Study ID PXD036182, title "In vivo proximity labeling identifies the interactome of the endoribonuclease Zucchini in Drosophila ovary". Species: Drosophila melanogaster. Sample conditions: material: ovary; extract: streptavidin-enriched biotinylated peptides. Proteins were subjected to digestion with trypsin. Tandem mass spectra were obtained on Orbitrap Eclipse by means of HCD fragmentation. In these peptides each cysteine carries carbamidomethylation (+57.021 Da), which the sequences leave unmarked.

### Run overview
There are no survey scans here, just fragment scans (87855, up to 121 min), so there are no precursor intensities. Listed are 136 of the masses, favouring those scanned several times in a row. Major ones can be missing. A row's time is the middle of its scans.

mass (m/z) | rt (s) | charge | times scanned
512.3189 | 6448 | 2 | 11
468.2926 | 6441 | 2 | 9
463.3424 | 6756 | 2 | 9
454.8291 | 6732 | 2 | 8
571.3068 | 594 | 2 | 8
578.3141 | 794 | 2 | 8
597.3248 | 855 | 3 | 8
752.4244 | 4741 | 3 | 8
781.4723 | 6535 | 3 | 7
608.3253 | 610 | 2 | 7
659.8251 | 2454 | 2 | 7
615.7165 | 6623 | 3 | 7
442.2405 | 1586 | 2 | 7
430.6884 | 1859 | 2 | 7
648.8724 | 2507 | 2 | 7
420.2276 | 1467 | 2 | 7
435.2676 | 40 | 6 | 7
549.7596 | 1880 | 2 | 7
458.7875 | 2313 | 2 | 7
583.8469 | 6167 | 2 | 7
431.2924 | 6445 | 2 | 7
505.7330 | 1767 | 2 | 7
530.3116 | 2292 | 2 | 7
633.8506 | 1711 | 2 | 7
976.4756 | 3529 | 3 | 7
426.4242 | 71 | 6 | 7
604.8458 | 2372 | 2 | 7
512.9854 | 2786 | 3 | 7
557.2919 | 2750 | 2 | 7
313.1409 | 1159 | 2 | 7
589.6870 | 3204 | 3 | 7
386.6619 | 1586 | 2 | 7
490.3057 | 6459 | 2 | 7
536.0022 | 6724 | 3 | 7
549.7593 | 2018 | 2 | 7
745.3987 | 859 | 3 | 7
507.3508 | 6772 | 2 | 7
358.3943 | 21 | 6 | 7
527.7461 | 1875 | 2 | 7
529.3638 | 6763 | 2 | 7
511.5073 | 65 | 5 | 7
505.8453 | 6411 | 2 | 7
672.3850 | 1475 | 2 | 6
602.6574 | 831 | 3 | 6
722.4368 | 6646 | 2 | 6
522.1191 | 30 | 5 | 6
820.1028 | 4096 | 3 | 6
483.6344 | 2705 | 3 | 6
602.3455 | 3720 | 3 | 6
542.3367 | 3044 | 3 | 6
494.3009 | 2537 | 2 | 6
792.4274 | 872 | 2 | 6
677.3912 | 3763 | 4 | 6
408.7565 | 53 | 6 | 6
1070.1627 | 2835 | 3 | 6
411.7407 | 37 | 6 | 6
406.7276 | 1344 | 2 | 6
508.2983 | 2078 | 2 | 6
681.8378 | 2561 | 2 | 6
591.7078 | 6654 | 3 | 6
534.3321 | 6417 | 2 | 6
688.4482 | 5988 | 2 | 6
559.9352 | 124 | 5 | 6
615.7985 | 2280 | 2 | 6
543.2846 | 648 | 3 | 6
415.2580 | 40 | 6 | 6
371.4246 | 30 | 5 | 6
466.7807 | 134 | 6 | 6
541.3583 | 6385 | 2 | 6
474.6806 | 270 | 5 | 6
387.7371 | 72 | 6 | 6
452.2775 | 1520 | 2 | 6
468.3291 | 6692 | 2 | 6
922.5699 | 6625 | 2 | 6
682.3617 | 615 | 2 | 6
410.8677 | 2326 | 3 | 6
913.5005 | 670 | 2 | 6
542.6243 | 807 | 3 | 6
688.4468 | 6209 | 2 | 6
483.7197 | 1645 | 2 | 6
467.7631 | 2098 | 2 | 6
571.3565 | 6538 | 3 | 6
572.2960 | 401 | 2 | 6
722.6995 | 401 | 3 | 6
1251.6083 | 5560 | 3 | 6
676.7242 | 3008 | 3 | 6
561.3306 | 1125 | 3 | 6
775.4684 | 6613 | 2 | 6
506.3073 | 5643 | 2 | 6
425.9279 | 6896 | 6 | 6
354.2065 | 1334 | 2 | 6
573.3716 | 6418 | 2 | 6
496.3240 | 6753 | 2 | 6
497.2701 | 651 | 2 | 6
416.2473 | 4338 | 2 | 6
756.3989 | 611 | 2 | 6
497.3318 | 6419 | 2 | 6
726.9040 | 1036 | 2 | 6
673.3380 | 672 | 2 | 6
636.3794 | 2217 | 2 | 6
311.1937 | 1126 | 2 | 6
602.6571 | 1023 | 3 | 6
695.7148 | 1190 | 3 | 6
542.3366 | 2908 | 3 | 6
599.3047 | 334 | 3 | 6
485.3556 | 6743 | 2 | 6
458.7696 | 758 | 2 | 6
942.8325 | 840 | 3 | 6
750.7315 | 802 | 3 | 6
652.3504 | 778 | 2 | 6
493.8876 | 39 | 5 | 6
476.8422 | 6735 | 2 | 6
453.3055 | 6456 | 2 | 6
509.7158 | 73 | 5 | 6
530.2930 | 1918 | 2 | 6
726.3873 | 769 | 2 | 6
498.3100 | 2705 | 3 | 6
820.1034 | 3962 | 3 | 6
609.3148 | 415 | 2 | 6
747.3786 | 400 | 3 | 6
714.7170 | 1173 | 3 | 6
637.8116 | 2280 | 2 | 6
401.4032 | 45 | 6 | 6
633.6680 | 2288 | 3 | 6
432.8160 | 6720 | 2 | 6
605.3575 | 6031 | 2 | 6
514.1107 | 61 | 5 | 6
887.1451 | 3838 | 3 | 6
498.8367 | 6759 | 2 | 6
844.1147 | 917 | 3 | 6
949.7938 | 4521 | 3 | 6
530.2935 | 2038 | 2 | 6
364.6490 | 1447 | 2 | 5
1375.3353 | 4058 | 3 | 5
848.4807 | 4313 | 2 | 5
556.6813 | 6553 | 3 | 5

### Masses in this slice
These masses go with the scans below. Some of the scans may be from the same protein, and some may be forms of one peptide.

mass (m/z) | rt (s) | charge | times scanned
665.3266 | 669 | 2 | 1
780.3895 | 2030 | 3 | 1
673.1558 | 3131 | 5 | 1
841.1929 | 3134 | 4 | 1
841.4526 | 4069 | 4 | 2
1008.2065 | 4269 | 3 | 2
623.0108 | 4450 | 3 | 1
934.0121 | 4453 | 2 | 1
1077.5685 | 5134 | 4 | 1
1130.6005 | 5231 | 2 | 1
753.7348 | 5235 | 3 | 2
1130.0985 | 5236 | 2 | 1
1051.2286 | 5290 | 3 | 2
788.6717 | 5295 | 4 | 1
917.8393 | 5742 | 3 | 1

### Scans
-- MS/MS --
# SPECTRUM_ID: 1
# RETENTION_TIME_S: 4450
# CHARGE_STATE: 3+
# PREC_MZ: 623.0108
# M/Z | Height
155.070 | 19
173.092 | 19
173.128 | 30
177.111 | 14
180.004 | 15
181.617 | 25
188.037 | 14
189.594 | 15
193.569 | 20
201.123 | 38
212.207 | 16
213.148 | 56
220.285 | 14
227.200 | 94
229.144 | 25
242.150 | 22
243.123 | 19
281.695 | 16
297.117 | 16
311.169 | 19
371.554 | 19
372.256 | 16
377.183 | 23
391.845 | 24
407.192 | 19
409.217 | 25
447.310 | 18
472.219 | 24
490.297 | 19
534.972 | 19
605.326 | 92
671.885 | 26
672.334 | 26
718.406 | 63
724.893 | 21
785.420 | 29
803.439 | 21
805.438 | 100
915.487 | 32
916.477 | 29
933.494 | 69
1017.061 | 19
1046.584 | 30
Putative IDs:
1. TATFSISILQSLDTTLR (confidence 90%)
Peak annotations: 173.092 b2+; 407.192 int. ATFS; 490.297 y4+; 605.326 y5+; 671.885 y12-NH3++; 718.406 y6+; 805.438 y7+; 915.487 y8-H2O+; 916.477 y8-NH3+; 933.494 y8+; 1046.584 y9+

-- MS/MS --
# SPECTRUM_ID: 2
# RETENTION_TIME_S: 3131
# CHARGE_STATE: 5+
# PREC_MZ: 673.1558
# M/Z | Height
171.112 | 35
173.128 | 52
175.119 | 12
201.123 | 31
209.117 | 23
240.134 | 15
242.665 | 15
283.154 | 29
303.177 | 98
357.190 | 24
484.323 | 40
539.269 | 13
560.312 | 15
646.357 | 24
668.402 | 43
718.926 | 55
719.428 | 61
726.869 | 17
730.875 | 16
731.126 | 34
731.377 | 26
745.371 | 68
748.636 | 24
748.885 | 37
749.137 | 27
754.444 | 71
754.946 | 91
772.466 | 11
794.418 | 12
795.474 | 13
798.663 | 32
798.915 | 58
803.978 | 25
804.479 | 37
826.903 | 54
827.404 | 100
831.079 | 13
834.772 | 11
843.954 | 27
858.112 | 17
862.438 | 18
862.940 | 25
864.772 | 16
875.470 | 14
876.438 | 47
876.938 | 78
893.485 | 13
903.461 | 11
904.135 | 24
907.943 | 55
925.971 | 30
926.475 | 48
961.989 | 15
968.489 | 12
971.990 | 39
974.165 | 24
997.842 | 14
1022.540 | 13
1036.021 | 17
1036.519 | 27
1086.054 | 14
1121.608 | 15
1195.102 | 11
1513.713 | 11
Putative IDs:
1. AVSIAPNHAIAFVQKCYAEYRLSLLAGDQR (confidence 90%)
Peak annotations: 171.112 b2+; 175.119 y1+; 240.134 b3-H2O+; 303.177 y2+; 646.357 b13++; 745.371 b20+++; 858.112 y22+++; 907.943 y15++; 971.990 y16++; 974.165 y25+++; 997.842 y26+++; 1036.021 b19++; 1036.519 b19++ iso1

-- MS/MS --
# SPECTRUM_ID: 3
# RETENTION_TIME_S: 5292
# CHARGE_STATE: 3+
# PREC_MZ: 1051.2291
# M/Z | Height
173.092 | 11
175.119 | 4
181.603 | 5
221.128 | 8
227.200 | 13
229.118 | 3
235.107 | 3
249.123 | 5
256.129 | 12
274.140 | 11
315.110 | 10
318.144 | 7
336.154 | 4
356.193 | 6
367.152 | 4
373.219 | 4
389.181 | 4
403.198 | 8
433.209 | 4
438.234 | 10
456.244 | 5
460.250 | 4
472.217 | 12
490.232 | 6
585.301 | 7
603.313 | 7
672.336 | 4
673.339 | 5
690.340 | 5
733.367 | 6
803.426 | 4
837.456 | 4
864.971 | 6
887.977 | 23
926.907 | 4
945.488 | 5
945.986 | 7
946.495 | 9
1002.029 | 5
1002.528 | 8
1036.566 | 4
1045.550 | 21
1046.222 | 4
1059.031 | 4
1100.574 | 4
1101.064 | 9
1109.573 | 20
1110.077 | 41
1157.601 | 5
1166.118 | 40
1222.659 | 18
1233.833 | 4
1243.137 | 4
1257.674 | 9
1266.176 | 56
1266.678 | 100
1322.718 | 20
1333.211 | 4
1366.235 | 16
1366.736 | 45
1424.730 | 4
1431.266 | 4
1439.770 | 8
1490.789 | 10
Putative IDs:
1. TATFSISILQSLDTTLRETQVLCLSPTR (confidence 99%)
Peak annotations: 173.092 b2+; 175.119 y1+; 221.128 int. TF-CO; 229.118 int. LD; 235.107 int. FS; 249.123 int. TF; 256.129 b3-H2O+; 274.140 b3+; 318.144 int. TFS-H2O; 336.154 int. TFS; 356.193 y3-NH3+; 373.219 y3+; 403.198 b4-H2O+; 460.250 y4+; 490.232 b5-H2O+; 603.313 b6-H2O+; 690.340 b7-H2O+; 733.367 y6+; 803.426 b8-H2O+; 837.456 y14++; 887.977 y15++; 945.488 y16++; 945.986 y16++ iso1; 946.495 y16++ iso2; 1002.029 y17++; 1002.528 y17++ iso1; 1045.550 y18++; 1100.574 y19-H2O++; 1101.064 y19-NH3++; 1109.573 y19++; 1110.077 y19++ iso1; 1157.601 y10-NH3+; 1166.118 y20++; 1222.659 y21++; 1257.674 y22-NH3++; 1266.176 y22++; 1266.678 y22++ iso1; 1322.718 y23++; 1366.235 y24++; 1366.736 y24++ iso1; 1431.266 y25-NH3++; 1439.770 y25++

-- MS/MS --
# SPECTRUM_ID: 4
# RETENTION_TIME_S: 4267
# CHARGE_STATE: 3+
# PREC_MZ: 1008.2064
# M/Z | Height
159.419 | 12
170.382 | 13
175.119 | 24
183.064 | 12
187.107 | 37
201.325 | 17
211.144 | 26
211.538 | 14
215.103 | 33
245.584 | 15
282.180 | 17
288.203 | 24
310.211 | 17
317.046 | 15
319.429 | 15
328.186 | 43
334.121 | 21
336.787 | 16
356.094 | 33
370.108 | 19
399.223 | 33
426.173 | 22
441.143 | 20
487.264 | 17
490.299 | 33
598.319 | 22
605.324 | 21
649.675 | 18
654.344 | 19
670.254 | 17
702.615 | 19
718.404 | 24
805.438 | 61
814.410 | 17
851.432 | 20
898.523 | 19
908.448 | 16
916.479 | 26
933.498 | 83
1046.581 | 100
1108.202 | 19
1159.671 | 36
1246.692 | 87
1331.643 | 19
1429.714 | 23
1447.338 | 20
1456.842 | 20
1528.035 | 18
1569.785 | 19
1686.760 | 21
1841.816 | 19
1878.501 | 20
Relative to scan 1, the neutral mass is about 1155.59 Da heavier. Shared peaks include that scan's y4+, y5+, y6+, y7+, y8+ and y9+.
Putative IDs:
1. DVIAQAQSGTGKTATFSISILQSLDTTLR (confidence 99%)
Peak annotations: 175.119 y1+; 187.107 a2+; 215.103 b2+; 288.203 y2+; 328.186 b3+; 399.223 b4+; 490.299 y4+; 598.319 b6+; 605.324 y5+; 718.404 y6+; 805.438 y7+; 916.479 y8-NH3+; 933.498 y8+; 1046.581 y9+; 1159.671 y10+; 1246.692 y11+; 1429.714 b15+

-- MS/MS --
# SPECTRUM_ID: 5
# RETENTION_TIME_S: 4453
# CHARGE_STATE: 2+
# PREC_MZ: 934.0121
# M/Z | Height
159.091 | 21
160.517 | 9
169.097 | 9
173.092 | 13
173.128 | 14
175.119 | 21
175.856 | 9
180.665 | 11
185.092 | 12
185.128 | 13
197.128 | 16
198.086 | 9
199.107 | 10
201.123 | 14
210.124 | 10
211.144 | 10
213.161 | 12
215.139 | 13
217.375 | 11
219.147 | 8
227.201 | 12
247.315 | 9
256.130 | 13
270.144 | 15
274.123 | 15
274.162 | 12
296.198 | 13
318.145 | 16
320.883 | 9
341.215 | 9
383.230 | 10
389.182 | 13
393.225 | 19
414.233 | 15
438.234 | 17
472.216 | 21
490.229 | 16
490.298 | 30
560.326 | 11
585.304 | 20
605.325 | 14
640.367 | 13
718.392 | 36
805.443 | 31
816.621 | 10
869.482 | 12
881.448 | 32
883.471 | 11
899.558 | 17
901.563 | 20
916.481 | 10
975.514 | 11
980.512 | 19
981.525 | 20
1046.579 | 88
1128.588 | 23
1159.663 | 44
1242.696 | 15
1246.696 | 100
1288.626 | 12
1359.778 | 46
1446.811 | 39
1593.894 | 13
The same neutral mass as scan 1, at another charge and at about the same time. The peaks in common include that scan's b2+, y4+, y5+, y7+ and y9+.
Putative IDs:
1. TATFSISILQSLDTTLR (confidence 99%)
Peak annotations: 173.092 b2+; 173.128 int. SI-CO; 175.119 y1+; 197.128 int. TL-H2O; 201.123 int. SI; 215.139 int. TL; 256.130 b3-H2O+; 490.229 b5-H2O+; 490.298 y4+; 605.325 y5+; 805.443 y7+; 916.481 y8-NH3+; 1046.579 y9+; 1159.663 y10+; 1246.696 y11+; 1359.778 y12+; 1446.811 y13+; 1593.894 y14+

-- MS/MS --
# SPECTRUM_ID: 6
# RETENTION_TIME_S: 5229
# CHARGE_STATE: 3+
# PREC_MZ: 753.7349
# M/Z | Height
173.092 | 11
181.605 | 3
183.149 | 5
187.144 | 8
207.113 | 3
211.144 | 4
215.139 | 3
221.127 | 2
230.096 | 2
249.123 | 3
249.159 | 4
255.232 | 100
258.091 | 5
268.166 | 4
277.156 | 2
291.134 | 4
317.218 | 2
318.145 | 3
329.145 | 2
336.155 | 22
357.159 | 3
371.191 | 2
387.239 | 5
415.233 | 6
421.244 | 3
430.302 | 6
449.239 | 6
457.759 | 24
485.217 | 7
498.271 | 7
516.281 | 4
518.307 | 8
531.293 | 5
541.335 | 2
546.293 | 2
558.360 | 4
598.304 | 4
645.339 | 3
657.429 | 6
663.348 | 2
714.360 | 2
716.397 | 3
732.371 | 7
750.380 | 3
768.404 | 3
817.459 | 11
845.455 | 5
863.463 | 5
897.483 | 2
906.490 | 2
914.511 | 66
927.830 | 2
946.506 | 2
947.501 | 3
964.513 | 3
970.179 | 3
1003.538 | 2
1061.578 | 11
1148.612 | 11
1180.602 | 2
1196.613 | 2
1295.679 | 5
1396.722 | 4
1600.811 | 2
Putative IDs:
1. TAYLPLGFTFSFPCVQLGLK (confidence 99%)
Peak annotations: 173.092 b2+; 183.149 int. LP-CO; 211.144 int. LP; 221.127 int. FT-CO; 230.096 int. PC-CO; 249.123 int. FT; 249.159 int. YL-CO; 258.091 int. PC; 268.166 int. PLG; 277.156 int. YL; 317.218 y3+; 318.145 b3-H2O+; 336.155 b3+; 357.159 int. PCV; 415.233 int. PLGF; 421.244 a4+; 430.302 y4+; 449.239 b4+; 457.759 y8++; 485.217 int. PCVQ; 516.281 int. PLGFT; 531.293 y9++; 541.335 y5-NH3+; 546.293 b5+; 558.360 y5+; 598.304 int. PCVQL; 657.429 y6+; 663.348 int. PLGFTF; 716.397 b7+; 817.459 y7+; 845.455 b8-H2O+; 863.463 b8+; 897.483 y8-NH3+; 914.511 y8+; 946.506 b9-H2O+; 964.513 b9+; 1061.578 y9+; 1148.612 y10+; 1180.602 b11-H2O+; 1295.679 y11+; 1396.722 y12+; 1600.811 y14+

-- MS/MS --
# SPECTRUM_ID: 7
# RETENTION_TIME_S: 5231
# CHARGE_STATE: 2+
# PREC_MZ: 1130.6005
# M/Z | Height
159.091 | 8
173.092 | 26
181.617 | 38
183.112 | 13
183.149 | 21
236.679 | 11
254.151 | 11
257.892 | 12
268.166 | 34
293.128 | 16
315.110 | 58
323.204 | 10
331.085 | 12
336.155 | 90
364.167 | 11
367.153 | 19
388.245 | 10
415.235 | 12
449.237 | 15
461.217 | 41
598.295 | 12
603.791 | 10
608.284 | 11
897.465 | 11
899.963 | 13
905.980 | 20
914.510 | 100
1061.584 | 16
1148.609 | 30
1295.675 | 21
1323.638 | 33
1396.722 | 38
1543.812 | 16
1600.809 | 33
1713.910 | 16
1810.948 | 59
Putative IDs:
1. TAYLPLGFTFSFPCVQLGLK picked at isotope +1 (confidence 99%)
Peak annotations: 173.092 b2+; 268.166 int. PLG; 336.155 b3+; 415.235 int. PLGF; 449.237 b4+; 897.465 y16-NH3++; 905.980 y16++; 914.510 y8+; 1061.584 y9+; 1148.609 y10+; 1295.675 y11+; 1396.722 y12+; 1543.812 y13+; 1600.809 y14+; 1713.910 y15+; 1810.948 y16+

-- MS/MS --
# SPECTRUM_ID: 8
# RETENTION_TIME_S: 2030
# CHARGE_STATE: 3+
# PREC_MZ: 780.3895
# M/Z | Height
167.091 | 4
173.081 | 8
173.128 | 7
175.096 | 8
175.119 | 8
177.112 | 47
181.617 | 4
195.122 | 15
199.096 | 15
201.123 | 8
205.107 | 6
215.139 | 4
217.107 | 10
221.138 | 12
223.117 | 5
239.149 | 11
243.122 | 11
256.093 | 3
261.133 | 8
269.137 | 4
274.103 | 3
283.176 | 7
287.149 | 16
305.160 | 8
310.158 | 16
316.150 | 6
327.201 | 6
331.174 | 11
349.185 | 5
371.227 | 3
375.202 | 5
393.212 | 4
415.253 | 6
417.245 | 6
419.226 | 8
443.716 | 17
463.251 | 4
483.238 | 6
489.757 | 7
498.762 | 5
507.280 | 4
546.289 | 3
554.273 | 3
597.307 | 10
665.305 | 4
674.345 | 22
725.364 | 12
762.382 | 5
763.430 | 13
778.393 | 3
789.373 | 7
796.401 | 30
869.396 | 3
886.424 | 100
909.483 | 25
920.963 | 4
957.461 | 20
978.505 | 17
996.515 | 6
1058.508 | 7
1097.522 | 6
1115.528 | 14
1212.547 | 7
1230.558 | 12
Putative IDs:
1. IEK[+226.0776]QAISLDGTAPDQELER (confidence 85%)
2. something else (confidence 15%)
Peak annotations: 173.128 int. IS-CO; 175.119 y1+; 201.123 int. IS; 215.139 a2+; 256.093 int. DGT-H2O; 274.103 int. DGT; 316.150 int. SLD; 417.245 y3+; 443.716 y7++; 483.238 int. K[+226.0776]Q; 489.757 b7-H2O++; 498.762 b7++; 546.289 y4+; 554.273 int. K[+226.0776]QA; 597.307 b3+; 674.345 y5+; 725.364 b4+; 778.393 b5-H2O+; 789.373 y6+; 796.401 b5+; 869.396 y7-NH3+; 886.424 y7+; 909.483 b6+; 957.461 y8+; 978.505 b7-H2O+; 996.515 b7+; 1058.508 y9+; 1097.522 y10-H2O+; 1115.528 y10+; 1212.547 y11-H2O+; 1230.558 y11+

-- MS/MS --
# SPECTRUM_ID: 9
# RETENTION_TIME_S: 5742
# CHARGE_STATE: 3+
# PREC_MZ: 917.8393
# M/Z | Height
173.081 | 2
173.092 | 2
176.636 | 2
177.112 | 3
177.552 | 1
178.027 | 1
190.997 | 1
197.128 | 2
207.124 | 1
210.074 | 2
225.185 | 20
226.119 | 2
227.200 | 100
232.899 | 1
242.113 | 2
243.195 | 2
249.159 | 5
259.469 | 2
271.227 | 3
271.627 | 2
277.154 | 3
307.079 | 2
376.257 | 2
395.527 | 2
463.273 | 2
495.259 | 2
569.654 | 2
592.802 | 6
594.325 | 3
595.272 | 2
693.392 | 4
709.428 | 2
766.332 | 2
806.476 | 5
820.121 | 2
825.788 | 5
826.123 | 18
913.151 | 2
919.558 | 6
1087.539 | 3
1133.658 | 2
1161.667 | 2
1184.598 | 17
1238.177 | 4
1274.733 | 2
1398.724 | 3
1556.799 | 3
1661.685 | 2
Putative IDs:
1. YLPPATQVVLISATLPHEILEMTSK (confidence 90%)
Peak annotations: 249.159 a2+; 277.154 b2+; 592.802 y10++; 595.272 y5+; 825.788 y23+++; 1087.539 y9+; 1184.598 y10+; 1238.177 y23++; 1398.724 y12+; 1556.799 y14+

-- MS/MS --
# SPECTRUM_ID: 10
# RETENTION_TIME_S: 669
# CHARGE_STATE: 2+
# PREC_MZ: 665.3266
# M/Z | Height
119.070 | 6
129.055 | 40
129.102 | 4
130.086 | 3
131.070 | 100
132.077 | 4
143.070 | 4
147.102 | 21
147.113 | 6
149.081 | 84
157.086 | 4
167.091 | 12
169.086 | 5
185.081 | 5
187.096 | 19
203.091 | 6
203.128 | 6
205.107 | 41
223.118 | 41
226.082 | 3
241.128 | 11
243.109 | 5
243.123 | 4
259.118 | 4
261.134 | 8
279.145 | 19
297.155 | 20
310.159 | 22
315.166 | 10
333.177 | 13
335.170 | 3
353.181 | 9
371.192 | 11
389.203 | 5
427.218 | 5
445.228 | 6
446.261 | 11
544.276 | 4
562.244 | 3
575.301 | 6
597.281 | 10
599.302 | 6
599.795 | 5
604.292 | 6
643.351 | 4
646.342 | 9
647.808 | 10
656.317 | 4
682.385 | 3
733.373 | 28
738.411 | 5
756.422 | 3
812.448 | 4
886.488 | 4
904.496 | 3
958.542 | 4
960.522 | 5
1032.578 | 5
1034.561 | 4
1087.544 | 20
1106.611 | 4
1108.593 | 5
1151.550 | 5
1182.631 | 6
Putative IDs:
1. NQK[+226.0776]SAELGEK (confidence 90%)
Peak annotations: 129.102 y1-H2O+; 130.086 y1-NH3+; 147.113 y1+; 226.082 b2-NH3+; 243.109 b2+; 315.166 y3-H2O+; 333.177 y3+; 371.192 int. AELG; 446.261 y4+; 544.276 y8++; 575.301 y5+; 597.281 b3+; 599.302 y9-H2O++; 599.795 y9-NH3++; 646.342 y6+; 656.317 precursor-H2O++; 733.373 y7+; 1087.544 y8+

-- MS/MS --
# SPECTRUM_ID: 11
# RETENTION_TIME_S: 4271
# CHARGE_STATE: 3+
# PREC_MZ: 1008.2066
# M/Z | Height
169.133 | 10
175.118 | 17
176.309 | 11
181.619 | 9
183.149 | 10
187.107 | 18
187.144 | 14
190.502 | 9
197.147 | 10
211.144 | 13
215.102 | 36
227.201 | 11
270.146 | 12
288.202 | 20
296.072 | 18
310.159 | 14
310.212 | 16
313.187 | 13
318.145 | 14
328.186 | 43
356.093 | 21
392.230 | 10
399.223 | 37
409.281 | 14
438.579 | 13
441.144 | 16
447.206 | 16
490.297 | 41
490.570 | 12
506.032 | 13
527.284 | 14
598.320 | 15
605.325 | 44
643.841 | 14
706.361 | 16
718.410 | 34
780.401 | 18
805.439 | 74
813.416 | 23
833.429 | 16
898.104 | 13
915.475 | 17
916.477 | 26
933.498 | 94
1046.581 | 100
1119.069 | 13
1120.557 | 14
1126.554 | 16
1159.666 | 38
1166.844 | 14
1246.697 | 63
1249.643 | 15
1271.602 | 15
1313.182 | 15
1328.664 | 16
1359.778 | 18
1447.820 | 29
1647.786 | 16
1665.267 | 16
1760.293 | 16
The same precursor as scan 4 and at about the same time. Recurring here: scan 4's y4+, y5+, y6+, y7+, y8+, y9+, y10+ and y11+.
Putative IDs:
1. DVIAQAQSGTGKTATFSISILQSLDTTLR (confidence 99%)
Peak annotations: 175.118 y1+; 187.107 a2+; 215.102 b2+; 288.202 y2+; 313.187 int. IAQ; 328.186 b3+; 399.223 b4+; 490.297 y4+; 527.284 b5+; 598.320 b6+; 605.325 y5+; 706.361 b15-H2O++; 718.410 y6+; 805.439 y7+; 813.416 b8+; 916.477 y8-NH3+; 933.498 y8+; 1046.581 y9+; 1159.666 y10+; 1246.697 y11+; 1359.778 y12+

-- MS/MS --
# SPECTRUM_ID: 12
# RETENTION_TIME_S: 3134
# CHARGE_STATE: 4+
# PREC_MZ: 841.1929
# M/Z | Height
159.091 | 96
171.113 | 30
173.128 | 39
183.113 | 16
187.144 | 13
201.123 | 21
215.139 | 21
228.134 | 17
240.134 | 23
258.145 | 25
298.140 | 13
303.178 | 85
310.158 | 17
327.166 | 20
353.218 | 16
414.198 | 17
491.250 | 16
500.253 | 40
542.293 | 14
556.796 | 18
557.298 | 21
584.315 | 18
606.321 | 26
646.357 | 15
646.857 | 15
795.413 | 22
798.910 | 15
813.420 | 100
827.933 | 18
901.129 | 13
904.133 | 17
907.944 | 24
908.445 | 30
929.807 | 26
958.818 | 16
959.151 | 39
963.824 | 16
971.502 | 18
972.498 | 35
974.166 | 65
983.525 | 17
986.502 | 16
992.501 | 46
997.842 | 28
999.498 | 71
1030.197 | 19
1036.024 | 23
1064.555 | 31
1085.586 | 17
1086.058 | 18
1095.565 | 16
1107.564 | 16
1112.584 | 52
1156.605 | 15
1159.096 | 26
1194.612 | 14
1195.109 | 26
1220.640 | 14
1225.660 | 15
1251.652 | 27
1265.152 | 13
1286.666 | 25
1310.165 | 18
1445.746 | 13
Same neutral mass as scan 2, in a different charge state and at about the same time. Recurring here: that scan's b2+, b13++, b19++, y2+, y15++, y25+++ and y26+++.
Putative IDs:
1. AVSIAPNHAIAFVQKCYAEYRLSLLAGDQR (confidence 90%)
Peak annotations: 171.113 b2+; 240.134 b3-H2O+; 258.145 b3+; 303.178 y2+; 353.218 b4-H2O+; 646.357 b13++; 646.857 b13++ iso1; 827.933 y14++; 907.944 y15++; 908.445 y15++ iso1; 971.502 b18++; 974.166 y25+++; 997.842 y26+++; 1036.024 b19++; 1064.555 y28+++; 1159.096 y19++; 1194.612 y20++; 1195.109 y20++ iso1; 1286.666 y22++

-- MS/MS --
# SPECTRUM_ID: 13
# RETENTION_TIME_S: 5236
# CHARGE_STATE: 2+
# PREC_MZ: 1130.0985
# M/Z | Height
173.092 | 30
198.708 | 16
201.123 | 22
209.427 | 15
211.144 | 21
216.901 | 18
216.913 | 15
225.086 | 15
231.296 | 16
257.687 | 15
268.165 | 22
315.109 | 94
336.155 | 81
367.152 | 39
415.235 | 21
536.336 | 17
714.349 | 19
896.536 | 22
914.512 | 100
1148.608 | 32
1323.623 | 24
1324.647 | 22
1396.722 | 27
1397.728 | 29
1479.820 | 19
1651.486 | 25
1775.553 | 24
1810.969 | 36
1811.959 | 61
Same neutral mass as scan 6, at another charge and at about the same time. Shared peaks include scan 6's b2+, b3+, y8+, y10+ and y12+.
Putative IDs:
1. TAYLPLGFTFSFPCVQLGLK (confidence 90%)
Peak annotations: 173.092 b2+; 268.165 int. PLG; 336.155 b3+; 415.235 int. PLGF; 914.512 y8+; 1148.608 y10+; 1396.722 y12+; 1397.728 y12+ iso1; 1810.969 y16+; 1811.959 y16+ iso1

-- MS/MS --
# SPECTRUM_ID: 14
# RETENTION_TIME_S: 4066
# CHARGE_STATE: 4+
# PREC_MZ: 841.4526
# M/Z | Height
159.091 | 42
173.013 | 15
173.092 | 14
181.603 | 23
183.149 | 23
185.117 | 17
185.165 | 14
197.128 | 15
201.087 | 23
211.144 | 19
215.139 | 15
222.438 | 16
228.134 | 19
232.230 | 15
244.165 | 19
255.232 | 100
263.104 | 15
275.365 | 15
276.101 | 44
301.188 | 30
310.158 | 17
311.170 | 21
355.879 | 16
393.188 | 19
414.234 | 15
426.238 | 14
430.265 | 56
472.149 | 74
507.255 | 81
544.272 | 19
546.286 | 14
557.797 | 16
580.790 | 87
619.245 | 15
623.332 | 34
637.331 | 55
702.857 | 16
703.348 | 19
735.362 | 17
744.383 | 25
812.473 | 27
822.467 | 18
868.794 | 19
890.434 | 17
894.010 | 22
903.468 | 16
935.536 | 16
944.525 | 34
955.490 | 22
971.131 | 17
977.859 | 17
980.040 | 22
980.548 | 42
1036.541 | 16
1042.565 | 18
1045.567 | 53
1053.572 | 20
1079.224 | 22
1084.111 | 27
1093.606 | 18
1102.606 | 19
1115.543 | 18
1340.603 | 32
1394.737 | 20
Putative IDs:
1. KTGFVVEHDFIMATYLADRVIVIEGQPSVK (confidence 90%)
Peak annotations: 430.265 y4+; 507.255 b9++; 580.790 b10++; 637.331 b11++; 702.857 b12++; 744.383 y7+; 812.473 y15++; 894.010 y16++; 935.536 y17-H2O++; 944.525 y17++; 980.040 y18++; 980.548 y18++ iso1; 1045.567 y19++; 1093.606 y20-NH3++; 1394.737 b25-NH3++

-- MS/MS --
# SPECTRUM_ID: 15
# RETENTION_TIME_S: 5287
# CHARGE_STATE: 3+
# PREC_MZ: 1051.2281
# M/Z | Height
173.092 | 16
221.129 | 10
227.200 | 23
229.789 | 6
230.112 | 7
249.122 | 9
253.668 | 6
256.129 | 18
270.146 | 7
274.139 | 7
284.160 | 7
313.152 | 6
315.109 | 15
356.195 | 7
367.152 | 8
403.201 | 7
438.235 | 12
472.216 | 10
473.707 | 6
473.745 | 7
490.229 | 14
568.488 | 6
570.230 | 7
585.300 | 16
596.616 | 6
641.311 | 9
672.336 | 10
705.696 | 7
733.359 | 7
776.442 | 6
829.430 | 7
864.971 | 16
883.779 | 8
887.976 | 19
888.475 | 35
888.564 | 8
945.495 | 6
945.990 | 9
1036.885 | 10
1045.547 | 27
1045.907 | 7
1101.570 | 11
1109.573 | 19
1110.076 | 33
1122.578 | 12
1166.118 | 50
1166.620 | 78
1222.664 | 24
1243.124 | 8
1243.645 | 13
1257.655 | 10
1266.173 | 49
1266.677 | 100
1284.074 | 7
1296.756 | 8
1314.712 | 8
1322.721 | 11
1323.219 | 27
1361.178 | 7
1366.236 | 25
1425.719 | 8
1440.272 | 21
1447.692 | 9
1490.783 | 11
The same precursor as scan 3 and at about the same time. Shared peaks include scan 3's y16++, y18++, y19++, y20++, y21++, y22++, y23++ and y24++.
Putative IDs:
1. TATFSISILQSLDTTLRETQVLCLSPTR (confidence 90%)
Peak annotations: 173.092 b2+; 256.129 b3-H2O+; 274.139 b3+; 356.195 y3-NH3+; 403.201 b4-H2O+; 490.229 b5-H2O+; 733.359 y6+; 829.430 y7-NH3+; 887.976 y15++; 888.475 y15++ iso1; 945.495 y16++; 945.990 y16++ iso1; 1045.547 y18++; 1109.573 y19++; 1110.076 y19++ iso1; 1166.118 y20++; 1166.620 y20++ iso1; 1222.664 y21++; 1257.655 y22-NH3++; 1266.173 y22++; 1266.677 y22++ iso1; 1322.721 y23++; 1323.219 y23++ iso1; 1366.236 y24++

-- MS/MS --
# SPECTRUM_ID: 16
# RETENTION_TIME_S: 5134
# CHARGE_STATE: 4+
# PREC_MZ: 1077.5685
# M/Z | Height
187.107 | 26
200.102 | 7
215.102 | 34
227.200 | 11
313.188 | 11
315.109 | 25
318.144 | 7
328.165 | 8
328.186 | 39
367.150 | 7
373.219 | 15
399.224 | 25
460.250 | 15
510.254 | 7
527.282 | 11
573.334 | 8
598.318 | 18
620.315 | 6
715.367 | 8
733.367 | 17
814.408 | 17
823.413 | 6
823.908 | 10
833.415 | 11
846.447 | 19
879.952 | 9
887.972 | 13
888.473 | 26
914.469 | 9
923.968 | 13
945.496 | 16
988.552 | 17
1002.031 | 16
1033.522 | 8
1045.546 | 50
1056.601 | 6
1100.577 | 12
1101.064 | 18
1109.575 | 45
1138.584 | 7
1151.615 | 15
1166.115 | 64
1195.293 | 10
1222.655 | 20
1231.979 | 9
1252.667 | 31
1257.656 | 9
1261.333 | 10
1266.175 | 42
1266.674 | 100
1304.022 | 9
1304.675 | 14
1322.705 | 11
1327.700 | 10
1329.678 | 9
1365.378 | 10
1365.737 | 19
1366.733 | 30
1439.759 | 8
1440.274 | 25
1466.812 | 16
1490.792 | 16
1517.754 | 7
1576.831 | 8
Compared with scan 3, the neutral mass is about 1155.58 Da heavier. Recurring here: scan 3's y15++, y16++, y17++, y20++, y21++, y22++, y23++ and y25++.
Putative IDs:
1. DVIAQAQSGTGKTATFSISILQSLDTTLRETQVLCLSPTR (confidence 99%)
Peak annotations: 187.107 a2+; 200.102 int. AQ; 215.102 b2+; 313.188 int. IAQ; 328.186 b3+; 373.219 y3+; 399.224 b4+; 460.250 y4+; 510.254 b5-NH3+; 527.282 b5+; 573.334 y5+; 598.318 b6+; 620.315 b13-H2O++; 715.367 b15++; 733.367 y6+; 823.413 b17-H2O++; 823.908 b17-NH3++; 846.447 y7+; 879.952 b18-H2O++; 887.972 y15++; 888.473 y15++ iso1; 923.968 b19-NH3++; 945.496 y16++; 1002.031 y17++; 1045.546 b21++; 1100.577 b22-H2O++; 1101.064 b22-NH3++; 1109.575 b22++; 1138.584 b12-H2O+; 1166.115 y20++; 1222.655 y21++; 1266.175 y22++; 1266.674 y22++ iso1; 1322.705 y23++; 1439.759 y25++

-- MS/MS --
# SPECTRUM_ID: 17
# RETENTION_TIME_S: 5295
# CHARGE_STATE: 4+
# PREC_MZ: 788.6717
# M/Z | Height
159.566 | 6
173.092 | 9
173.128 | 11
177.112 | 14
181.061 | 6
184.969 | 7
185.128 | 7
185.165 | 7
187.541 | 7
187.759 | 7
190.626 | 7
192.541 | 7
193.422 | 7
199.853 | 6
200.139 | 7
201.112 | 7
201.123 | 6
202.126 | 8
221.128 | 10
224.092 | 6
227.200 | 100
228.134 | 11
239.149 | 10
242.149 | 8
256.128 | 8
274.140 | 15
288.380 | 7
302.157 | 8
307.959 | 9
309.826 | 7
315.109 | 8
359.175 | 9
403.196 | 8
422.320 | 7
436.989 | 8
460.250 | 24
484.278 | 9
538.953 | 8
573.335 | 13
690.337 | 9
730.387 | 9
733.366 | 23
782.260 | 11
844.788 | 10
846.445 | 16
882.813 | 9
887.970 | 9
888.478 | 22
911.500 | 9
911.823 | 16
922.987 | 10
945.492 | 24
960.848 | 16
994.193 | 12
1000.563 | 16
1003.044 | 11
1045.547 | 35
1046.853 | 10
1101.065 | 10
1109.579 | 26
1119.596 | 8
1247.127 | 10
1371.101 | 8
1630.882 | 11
The same neutral mass as scan 15, in a different charge state and at about the same time. Recurring here: that scan's b2+, b3+, y6+, y15++, y16++, y18++ and y19++.
Putative IDs:
1. TATFSISILQSLDTTLRETQVLCLSPTR (confidence 90%)
Peak annotations: 173.092 b2+; 256.128 b3-H2O+; 274.140 b3+; 403.196 b4-H2O+; 460.250 y4+; 573.335 y5+; 730.387 y12++; 733.366 y6+; 846.445 y7+; 887.970 y15++; 945.492 y16++; 1045.547 y18++; 1101.065 y19-NH3++; 1109.579 y19++

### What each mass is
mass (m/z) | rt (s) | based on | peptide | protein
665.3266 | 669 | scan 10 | NQK[+226.0776]SAELGEK | Tom70
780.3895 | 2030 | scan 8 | IEK[+226.0776]QAISLDGTAPDQELER | Tom70
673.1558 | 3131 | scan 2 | AVSIAPNHAIAFVQKCYAEYRLSLLAGDQR | Tom70
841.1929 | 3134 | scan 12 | AVSIAPNHAIAFVQKCYAEYRLSLLAGDQR | Tom70
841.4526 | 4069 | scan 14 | KTGFVVEHDFIMATYLADRVIVIEGQPSVK | pix
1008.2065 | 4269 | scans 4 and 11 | DVIAQAQSGTGKTATFSISILQSLDTTLR | CG7483
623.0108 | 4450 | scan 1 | TATFSISILQSLDTTLR | CG7483
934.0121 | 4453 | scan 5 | TATFSISILQSLDTTLR | CG7483
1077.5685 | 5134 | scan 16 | DVIAQAQSGTGKTATFSISILQSLDTTLRETQVLCLSPTR | CG7483
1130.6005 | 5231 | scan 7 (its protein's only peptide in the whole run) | TAYLPLGFTFSFPCVQLGLK picked at isotope +1 | Hex-C (rests on one peptide)
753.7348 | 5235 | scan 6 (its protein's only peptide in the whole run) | TAYLPLGFTFSFPCVQLGLK | Hex-C (rests on one peptide)
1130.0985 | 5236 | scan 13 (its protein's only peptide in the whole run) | TAYLPLGFTFSFPCVQLGLK | Hex-C (rests on one peptide)
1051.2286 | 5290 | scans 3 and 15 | TATFSISILQSLDTTLRETQVLCLSPTR | CG7483
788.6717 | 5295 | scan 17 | TATFSISILQSLDTTLRETQVLCLSPTR | CG7483
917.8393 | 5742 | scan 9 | YLPPATQVVLISATLPHEILEMTSK | CG7483

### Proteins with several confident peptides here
- Scans 1, 3, 4, 5, 9, 11, 15, 16 and 17: 5 peptides of Eukaryotic initiation factor 4A-III (CG7483, Q9VHS8). These scans cover residues 65-104 and 195-219 of its 399 residues.
- Scans 2, 8, 10 and 12: 3 peptides of RE66761p (Tom70, Q8MT29). These scans cover residues 55-83 and 394-423 of its 589 residues.